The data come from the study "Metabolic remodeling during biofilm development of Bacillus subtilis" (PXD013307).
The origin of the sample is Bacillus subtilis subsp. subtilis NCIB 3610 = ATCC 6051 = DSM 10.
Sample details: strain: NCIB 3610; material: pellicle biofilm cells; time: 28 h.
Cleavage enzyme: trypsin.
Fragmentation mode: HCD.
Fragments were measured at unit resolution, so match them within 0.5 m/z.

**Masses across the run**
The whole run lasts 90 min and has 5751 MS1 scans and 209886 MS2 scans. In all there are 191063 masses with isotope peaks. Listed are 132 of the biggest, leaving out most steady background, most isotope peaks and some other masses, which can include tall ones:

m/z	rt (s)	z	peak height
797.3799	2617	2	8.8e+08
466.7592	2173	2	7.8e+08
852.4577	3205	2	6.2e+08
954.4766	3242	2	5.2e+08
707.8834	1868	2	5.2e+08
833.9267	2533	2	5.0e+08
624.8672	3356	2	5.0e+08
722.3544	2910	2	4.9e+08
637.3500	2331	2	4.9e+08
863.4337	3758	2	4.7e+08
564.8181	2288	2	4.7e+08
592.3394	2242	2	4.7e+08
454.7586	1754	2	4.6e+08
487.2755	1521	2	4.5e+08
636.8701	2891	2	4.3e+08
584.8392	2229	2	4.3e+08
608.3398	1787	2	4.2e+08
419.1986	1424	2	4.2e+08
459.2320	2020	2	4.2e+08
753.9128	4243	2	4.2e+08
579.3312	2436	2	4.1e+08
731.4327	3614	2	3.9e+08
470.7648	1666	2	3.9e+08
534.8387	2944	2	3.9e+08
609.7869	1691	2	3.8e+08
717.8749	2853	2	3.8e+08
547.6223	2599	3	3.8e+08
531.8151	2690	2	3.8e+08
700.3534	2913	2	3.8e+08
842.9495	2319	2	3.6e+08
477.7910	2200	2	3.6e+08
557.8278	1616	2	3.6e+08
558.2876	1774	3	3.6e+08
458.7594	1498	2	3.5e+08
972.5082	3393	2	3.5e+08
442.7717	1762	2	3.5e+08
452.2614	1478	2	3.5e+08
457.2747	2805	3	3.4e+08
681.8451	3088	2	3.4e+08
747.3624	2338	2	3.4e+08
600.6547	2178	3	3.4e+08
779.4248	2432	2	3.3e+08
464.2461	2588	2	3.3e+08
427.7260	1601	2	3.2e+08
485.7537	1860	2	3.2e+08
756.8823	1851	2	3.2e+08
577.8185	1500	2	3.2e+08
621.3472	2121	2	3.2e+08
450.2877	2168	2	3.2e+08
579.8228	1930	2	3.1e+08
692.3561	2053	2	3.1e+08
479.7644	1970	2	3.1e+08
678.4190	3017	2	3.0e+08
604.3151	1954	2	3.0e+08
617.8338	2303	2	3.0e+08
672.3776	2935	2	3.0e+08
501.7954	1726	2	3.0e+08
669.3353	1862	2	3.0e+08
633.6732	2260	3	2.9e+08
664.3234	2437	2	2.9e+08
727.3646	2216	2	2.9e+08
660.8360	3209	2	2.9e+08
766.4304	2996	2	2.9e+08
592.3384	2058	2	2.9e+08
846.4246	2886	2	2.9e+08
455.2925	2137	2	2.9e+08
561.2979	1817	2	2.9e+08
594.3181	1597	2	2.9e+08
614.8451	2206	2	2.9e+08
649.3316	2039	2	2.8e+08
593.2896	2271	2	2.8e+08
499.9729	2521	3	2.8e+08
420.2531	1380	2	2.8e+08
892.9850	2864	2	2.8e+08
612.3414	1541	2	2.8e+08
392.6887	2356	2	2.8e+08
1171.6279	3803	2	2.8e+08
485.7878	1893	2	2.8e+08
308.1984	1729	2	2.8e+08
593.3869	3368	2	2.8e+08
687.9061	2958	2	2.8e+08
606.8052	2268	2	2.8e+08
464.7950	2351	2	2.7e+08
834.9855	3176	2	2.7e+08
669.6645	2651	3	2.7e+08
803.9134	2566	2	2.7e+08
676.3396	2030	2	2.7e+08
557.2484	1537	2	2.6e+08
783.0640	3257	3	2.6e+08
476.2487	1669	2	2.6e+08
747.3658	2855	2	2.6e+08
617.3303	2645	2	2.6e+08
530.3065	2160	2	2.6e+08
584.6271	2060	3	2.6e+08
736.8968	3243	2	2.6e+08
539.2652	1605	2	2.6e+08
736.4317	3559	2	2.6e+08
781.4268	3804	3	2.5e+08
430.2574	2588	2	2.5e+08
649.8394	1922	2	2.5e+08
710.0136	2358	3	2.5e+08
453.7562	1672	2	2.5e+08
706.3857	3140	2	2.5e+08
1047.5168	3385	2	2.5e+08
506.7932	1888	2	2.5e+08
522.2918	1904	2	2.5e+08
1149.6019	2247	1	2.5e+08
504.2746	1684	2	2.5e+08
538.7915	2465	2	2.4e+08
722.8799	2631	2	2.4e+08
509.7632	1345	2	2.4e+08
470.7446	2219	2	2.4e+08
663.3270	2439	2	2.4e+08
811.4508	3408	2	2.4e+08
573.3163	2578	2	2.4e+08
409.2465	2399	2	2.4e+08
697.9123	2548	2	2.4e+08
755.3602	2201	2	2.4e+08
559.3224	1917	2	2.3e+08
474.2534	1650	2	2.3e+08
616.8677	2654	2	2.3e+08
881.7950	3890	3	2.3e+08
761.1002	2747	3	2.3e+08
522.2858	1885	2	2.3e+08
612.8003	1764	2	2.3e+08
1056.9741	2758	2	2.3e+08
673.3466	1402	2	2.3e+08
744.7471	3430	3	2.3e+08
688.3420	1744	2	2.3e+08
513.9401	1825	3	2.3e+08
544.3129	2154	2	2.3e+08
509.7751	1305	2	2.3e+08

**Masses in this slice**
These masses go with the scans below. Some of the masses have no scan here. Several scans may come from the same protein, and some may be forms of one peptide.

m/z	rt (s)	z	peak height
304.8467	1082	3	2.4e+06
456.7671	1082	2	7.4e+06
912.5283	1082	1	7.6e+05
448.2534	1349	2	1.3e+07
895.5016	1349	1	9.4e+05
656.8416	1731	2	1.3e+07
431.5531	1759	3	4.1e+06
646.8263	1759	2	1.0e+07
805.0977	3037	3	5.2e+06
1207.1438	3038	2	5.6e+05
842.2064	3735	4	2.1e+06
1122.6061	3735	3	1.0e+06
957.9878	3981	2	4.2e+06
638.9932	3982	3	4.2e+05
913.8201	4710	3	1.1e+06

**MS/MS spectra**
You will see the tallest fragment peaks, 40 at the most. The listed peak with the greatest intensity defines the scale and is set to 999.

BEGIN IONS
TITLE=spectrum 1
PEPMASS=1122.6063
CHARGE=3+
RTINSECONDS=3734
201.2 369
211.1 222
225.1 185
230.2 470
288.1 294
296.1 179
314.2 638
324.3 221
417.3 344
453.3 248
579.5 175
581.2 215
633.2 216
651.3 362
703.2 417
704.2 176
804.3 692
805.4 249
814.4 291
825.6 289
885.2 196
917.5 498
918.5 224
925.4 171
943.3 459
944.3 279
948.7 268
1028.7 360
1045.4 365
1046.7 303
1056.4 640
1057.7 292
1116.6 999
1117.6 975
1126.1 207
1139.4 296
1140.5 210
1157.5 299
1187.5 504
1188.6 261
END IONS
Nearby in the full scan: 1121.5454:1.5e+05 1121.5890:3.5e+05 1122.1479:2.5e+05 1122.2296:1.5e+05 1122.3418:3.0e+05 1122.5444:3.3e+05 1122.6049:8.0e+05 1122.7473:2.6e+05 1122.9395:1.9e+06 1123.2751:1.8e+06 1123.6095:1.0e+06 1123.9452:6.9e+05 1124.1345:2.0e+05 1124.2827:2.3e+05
What each peak is: b2 at 201.2, y2 at 288.1, b3-H2O at 296.1, b3 at 314.2, y3 at 417.3, b10^2 at 579.5, b6-H2O at 633.2, b6 at 651.3, y6 at 703.2, y6 iso1 at 704.2, y7 at 804.3, y7 iso1 at 805.4, b7 at 814.4, y8 at 917.5, y8 iso1 at 918.5, b8-H2O at 925.4, b8 at 943.3, b8 iso1 at 944.3, y17^2 at 948.7, y9 at 1045.4, b9 at 1056.4, y10 at 1116.6, b20^2 at 1126.1, b10-H2O at 1139.4, b10-H2O iso1 at 1140.5, b10 at 1157.5, y11 at 1187.5, y11 iso1 at 1188.6
ID: EALISHYEITVLTKPLLEQAAQLTGNDELR
Posterior probability: 0.99
Protein: Sulfite reductase [NADPH] flavoprotein alpha-component (cysJ, O32214)

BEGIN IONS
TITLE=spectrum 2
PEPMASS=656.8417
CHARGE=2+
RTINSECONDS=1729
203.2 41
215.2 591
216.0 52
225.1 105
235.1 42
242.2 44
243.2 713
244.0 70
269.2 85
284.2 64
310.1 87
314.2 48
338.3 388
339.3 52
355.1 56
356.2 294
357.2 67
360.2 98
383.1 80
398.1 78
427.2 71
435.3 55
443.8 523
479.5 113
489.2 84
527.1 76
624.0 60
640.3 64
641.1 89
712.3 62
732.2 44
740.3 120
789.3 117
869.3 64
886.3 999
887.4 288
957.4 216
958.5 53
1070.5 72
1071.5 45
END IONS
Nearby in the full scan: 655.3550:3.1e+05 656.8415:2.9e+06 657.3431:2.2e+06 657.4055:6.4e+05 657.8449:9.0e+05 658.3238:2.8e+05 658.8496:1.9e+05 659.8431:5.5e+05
What each peak is: a2 at 215.2, b2-H2O at 225.1, b2 at 243.2, b3-H2O at 338.3, b3 at 356.2, b3 iso1 at 357.2, y3 at 360.2, b4 at 427.2, y8^2 at 443.8, y9^2 at 479.5, y4 at 489.2, y6 at 732.2, y7 at 789.3, y8-NH3 at 869.3, y8 at 886.3, y8 iso1 at 887.4, y9 at 957.4, y9 iso1 at 958.5, y10 at 1070.5, y10 iso1 at 1071.5
ID: ELLAPGNEENVK
Posterior probability: 0.99
Protein: Sulfite reductase [NADPH] flavoprotein alpha-component (cysJ, O32214)

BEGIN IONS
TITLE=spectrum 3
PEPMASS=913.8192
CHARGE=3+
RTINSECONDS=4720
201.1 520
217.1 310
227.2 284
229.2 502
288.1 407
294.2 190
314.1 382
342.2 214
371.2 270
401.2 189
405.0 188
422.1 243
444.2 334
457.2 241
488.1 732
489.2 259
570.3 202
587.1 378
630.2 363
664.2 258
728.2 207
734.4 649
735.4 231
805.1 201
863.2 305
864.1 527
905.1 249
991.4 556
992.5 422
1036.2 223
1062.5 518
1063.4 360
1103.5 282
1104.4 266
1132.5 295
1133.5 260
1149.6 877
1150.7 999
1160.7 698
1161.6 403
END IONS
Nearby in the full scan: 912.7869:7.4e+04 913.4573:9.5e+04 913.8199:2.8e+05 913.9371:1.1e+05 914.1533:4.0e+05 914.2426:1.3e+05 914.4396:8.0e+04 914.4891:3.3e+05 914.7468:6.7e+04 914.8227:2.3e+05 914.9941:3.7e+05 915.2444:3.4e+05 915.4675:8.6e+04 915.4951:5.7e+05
What each peak is: a2 at 201.1, b2 at 229.2, y2 at 288.1, y5^2 at 294.2, a3 at 314.1, b3 at 342.2, y3 at 401.2, b4 at 457.2, y4 at 488.1, y4 iso1 at 489.2, b5 or y5-NH3 at 570.3, y5 at 587.1, y6 at 734.4, y6 iso1 at 735.4, y7 at 863.2, y8 at 991.4, y8 iso1 at 992.5, y18^2 at 1036.2, y9 at 1062.5, y9 iso1 at 1063.4, b9 at 1103.5, y10-NH3 or a10 at 1132.5, y10 at 1149.6
ID: DLLDLVRDYGPFSVSAQEFVSILR
Posterior probability: 0.99
Protein: Sulfite reductase [NADPH] flavoprotein alpha-component (cysJ, O32214)

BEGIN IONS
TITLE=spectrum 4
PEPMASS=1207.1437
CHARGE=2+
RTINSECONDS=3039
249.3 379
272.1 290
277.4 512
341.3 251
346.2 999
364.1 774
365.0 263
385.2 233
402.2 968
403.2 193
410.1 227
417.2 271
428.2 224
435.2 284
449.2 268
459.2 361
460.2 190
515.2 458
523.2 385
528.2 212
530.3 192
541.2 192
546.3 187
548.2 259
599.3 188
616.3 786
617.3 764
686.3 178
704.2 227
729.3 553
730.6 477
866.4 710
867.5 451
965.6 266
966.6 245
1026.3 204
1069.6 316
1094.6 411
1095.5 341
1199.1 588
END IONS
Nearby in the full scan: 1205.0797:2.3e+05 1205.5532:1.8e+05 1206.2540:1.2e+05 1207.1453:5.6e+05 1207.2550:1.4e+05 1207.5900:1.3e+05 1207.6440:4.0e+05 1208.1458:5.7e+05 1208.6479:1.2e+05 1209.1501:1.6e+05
What each peak is: a2 at 249.3, b3 at 364.1, b3 iso1 at 365.0, y4-NH3 at 385.2, y4 at 402.2, y4 iso1 at 403.2, a4 at 449.2, b4-H2O at 459.2, y5 at 515.2, b5-H2O at 530.3, b5 at 548.2, y6-NH3 at 599.3, y6 at 616.3, b7-H2O at 704.2, y7 at 729.3, y8 at 866.4, y8 iso1 at 867.5, y9 at 965.6, y10 at 1094.6, y10 iso1 at 1095.5, precursor-NH3^2 at 1199.1
ID: LYSIASSLSANPDEVHLTIGAVR
Posterior probability: 0.90
Protein: Sulfite reductase [NADPH] flavoprotein alpha-component (cysJ, O32214)

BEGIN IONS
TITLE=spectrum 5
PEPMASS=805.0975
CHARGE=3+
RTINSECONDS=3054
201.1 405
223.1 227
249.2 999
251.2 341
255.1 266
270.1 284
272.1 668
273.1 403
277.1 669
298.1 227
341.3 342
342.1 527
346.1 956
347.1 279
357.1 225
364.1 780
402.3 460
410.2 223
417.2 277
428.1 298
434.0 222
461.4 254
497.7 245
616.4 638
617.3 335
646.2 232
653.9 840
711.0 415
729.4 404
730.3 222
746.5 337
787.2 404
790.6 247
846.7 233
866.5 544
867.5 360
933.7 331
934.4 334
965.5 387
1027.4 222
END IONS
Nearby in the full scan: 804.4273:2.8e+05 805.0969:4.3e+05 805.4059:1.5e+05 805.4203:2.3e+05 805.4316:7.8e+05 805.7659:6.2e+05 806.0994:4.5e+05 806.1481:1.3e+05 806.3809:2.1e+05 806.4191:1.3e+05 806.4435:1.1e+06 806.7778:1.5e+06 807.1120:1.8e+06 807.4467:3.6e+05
The same neutral mass as scan 4, at another charge and at about the same time. The peaks in common include that scan's b3, y4, y6, y7, y8 and y9.
What each peak is: a2 at 249.2, b2 at 277.1, b3-H2O at 346.1, b3 at 364.1, y4 at 402.3, y8^2 at 434.0, y6 at 616.4, y6 iso1 at 617.3, y12^2 at 653.9, y13^2 at 711.0, y7 at 729.4, y7 iso1 at 730.3, y14^2 at 746.5, y16^2 at 846.7, y8 at 866.5, y8 iso1 at 867.5, y18^2 at 933.7, y9 at 965.5
ID: LYSIASSLSANPDEVHLTIGAVR
Posterior probability: 0.99
Protein: Sulfite reductase [NADPH] flavoprotein alpha-component (cysJ, O32214)

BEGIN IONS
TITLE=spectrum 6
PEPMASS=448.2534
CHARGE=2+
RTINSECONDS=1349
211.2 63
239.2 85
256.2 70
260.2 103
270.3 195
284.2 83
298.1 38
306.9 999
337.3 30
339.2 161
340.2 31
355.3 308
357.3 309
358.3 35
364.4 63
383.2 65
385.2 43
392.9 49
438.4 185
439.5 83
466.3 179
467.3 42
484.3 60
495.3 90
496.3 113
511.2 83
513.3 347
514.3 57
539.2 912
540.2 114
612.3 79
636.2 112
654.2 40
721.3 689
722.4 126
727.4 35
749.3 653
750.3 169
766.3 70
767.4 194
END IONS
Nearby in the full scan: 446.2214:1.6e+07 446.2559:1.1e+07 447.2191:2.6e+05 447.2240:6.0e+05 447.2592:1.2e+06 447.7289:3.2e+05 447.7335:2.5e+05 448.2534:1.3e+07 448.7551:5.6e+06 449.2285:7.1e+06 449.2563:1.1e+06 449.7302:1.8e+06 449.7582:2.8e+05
What each peak is: a3 at 256.2, y2 at 260.2, b5^2 at 270.3, b3 at 284.2, y5^2 at 306.9, y3-H2O at 339.2, y3 at 357.3, y3 iso1 at 358.3, y6^2 at 364.4, b4 at 383.2, y7^2 at 392.9, y4-NH3 at 496.3, a5 at 511.2, y4 at 513.3, y4 iso1 at 514.3, b5 at 539.2, b5 iso1 at 540.2, y5 at 612.3, b6 at 636.2, y6 at 727.4, b7 at 749.3, b7 iso1 at 750.3, y7-H2O at 766.3, y7-NH3 at 767.4
ID: [Gln->pyro-Glu]-QGDVRPLK
Posterior probability: 0.99
Protein: Sulfite reductase [NADPH] flavoprotein alpha-component (cysJ, O32214)

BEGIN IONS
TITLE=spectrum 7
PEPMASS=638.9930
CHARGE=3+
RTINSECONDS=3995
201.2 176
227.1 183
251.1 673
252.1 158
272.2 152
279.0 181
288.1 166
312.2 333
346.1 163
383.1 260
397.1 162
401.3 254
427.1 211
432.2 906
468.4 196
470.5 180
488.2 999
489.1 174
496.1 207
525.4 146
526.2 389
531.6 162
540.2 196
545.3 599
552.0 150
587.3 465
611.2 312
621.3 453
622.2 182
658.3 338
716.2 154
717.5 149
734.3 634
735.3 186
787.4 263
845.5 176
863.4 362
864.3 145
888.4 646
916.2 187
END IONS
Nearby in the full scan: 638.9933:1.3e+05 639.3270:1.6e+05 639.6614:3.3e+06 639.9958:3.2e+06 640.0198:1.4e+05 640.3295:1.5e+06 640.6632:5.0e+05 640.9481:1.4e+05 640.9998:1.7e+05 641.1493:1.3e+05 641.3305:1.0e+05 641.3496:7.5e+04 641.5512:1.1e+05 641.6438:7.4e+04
Relative to scan 3, the neutral mass is about 824.48 Da lighter. Recurring here: scan 3's y2, y3, y4, y5, y6 and y7. Shifted by that mass: scan 3's b9 to 279.0 (b2 here).
What each peak is: y3^2 at 201.2, a2 at 251.1, b2 at 279.0, y2 at 288.1, y3 at 401.3, b8^2 at 427.1, y7^2 at 432.2, y4 at 488.2, y4 iso1 at 489.1, y8^2 at 496.1, y5 at 587.3, y6 at 734.3, y6 iso1 at 735.3, y7-H2O at 845.5, y7 at 863.4, y7 iso1 at 864.3
ID: DYGPFSVSAQEFVSILR
Posterior probability: 0.99
Protein: Sulfite reductase [NADPH] flavoprotein alpha-component (cysJ, O32214)

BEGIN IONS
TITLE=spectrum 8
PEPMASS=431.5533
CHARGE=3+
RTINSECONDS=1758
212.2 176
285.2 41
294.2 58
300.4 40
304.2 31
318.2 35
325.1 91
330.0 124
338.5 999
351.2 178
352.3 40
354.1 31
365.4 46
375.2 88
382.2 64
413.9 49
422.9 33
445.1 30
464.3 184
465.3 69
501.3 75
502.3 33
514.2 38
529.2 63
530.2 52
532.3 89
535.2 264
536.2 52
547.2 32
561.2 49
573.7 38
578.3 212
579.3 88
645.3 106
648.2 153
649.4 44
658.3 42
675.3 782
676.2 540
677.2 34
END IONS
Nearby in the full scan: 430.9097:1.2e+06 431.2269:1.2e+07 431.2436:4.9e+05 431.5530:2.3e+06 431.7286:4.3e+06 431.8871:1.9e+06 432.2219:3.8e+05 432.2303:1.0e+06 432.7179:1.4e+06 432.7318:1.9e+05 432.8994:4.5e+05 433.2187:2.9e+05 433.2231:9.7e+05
What each peak is: b3 at 285.2, y2 at 304.2, y5^2 at 325.1, y3 at 375.2, b4 at 445.1, b5-H2O at 514.2, b5 at 532.3, y4 at 535.2, y4 iso1 at 536.2, b6 at 645.3, y5 at 648.2, y5 iso1 at 649.4
ID: KGVC[Carbamidomethyl]SILC[Carbamidomethyl]AER
Posterior probability: 0.90
Protein: Sulfite reductase [NADPH] flavoprotein alpha-component (cysJ, O32214)

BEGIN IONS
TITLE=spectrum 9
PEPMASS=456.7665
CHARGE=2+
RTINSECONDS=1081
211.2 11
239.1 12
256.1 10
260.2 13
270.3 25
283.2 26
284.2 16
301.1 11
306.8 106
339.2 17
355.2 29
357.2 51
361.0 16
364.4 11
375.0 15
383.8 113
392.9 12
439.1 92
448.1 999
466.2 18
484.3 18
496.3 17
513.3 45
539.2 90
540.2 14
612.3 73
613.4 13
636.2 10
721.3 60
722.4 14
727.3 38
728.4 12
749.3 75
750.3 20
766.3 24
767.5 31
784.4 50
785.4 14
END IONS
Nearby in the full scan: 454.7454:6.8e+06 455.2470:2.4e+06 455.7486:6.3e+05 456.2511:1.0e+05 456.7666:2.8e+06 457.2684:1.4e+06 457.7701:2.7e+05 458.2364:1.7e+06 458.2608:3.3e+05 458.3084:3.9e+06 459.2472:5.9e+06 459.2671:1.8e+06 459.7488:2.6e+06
Compared with scan 6, the neutral mass is about 17.03 Da heavier. Recurring here: scan 6's y3, y4, y5, y5^2 and y6. Shifted by that mass: scan 6's b7 to 766.3.
What each peak is: b3-H2O at 283.2, y5^2 at 306.8, y6-H2O^2 at 355.2, y3 at 357.2, b7^2 or y7-H2O^2 at 383.8, precursor-H2O^2 at 448.1, y4 at 513.3, b5-NH3 at 539.2, b5-NH3 iso1 at 540.2, y5 at 612.3, y5 iso1 at 613.4, y6 at 727.3, y6 iso1 at 728.4, b7-NH3 at 749.3, b7-NH3 iso1 at 750.3, b7 at 766.3, y7-NH3 at 767.5, y7 at 784.4, y7 iso1 at 785.4
ID: QGDVRPLK
Posterior probability: 0.99
Protein: Sulfite reductase [NADPH] flavoprotein alpha-component (cysJ, O32214)

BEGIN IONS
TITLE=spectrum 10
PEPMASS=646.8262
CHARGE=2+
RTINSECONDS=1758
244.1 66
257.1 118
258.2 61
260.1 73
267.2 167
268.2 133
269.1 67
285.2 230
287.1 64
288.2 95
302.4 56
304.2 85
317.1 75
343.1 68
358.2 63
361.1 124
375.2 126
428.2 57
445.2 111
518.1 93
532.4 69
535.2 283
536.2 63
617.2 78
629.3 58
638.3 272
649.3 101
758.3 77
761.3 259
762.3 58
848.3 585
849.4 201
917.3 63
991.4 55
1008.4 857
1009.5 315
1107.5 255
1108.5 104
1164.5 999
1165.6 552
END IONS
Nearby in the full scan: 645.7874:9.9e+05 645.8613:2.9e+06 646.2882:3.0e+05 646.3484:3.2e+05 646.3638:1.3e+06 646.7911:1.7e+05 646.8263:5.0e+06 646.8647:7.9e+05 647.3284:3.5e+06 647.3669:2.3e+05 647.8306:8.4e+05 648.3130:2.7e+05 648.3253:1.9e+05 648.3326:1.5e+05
The same neutral mass as scan 8, at another charge and at about the same time. Recurring here: that scan's b3, b4, b5, y2, y3 and y4.
What each peak is: a3 at 257.1, b3-H2O at 267.2, b3 at 285.2, y2-NH3 at 287.1, y2 at 304.2, y3-NH3 at 358.2, y3 at 375.2, b4-NH3 at 428.2, b4 at 445.2, y4-NH3 at 518.1, b5 at 532.4, y4 at 535.2, y4 iso1 at 536.2, a6 at 617.2, b7 at 758.3, y6 at 761.3, y6 iso1 at 762.3, y7 at 848.3, y7 iso1 at 849.4, y8-NH3 at 991.4, y8 at 1008.4, y8 iso1 at 1009.5, y9 at 1107.5, y9 iso1 at 1108.5, y10 at 1164.5, y10 iso1 at 1165.6
ID: KGVC[Carbamidomethyl]SILC[Carbamidomethyl]AER
Posterior probability: 0.99
Protein: Sulfite reductase [NADPH] flavoprotein alpha-component (cysJ, O32214)

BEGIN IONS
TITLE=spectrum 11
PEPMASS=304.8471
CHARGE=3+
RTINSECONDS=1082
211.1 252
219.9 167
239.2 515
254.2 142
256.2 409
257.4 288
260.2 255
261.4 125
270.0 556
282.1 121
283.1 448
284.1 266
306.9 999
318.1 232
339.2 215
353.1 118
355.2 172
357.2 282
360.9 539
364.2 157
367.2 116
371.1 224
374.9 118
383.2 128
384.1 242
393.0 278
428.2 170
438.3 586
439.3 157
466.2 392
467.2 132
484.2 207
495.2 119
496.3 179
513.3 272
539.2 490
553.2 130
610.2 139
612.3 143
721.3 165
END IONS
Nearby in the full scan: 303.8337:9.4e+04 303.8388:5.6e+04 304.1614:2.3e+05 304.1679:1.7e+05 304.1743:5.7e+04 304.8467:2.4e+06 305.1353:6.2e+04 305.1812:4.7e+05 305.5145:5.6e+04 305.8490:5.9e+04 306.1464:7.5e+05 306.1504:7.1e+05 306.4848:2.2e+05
Same neutral mass as scan 9, in a different charge state and at about the same time. The peaks in common include that scan's y3, y4, y5 and y5^2.
What each peak is: y2 at 260.2, b3-H2O at 283.1, y5^2 at 306.9, y3-H2O at 339.2, y3 at 357.2, y6^2 at 364.2, y7^2 at 393.0, y4 at 513.3, y5 at 612.3
ID: QGDVRPLK
Posterior probability: 0.99
Protein: Sulfite reductase [NADPH] flavoprotein alpha-component (cysJ, O32214)

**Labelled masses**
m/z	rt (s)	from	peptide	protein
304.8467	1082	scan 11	QGDVRPLK	cysJ
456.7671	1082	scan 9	QGDVRPLK	cysJ
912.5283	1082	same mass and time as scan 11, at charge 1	QGDVRPLK	cysJ
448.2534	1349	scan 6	[Gln->pyro-Glu]-QGDVRPLK	cysJ
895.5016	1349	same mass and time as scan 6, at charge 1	[Gln->pyro-Glu]-QGDVRPLK	cysJ
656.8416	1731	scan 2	ELLAPGNEENVK	cysJ
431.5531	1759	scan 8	KGVC[Carbamidomethyl]SILC[Carbamidomethyl]AER	cysJ
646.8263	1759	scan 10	KGVC[Carbamidomethyl]SILC[Carbamidomethyl]AER	cysJ
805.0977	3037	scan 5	LYSIASSLSANPDEVHLTIGAVR	cysJ
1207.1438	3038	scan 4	LYSIASSLSANPDEVHLTIGAVR	cysJ
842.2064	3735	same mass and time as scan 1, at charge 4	EALISHYEITVLTKPLLEQAAQLTGNDELR	cysJ
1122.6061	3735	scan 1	EALISHYEITVLTKPLLEQAAQLTGNDELR	cysJ
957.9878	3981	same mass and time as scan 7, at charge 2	DYGPFSVSAQEFVSILR	cysJ
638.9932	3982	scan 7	DYGPFSVSAQEFVSILR	cysJ
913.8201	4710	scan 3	DLLDLVRDYGPFSVSAQEFVSILR	cysJ

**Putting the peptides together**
- Scans 1, 2, 3, 4, 5, 6, 7, 8, 9, 10 and 11: 7 peptides of Sulfite reductase [NADPH] flavoprotein alpha-component (cysJ, O32214). These scans cover residues 308-357, 364-387, 393-415 and 424-434 of its 605 residues.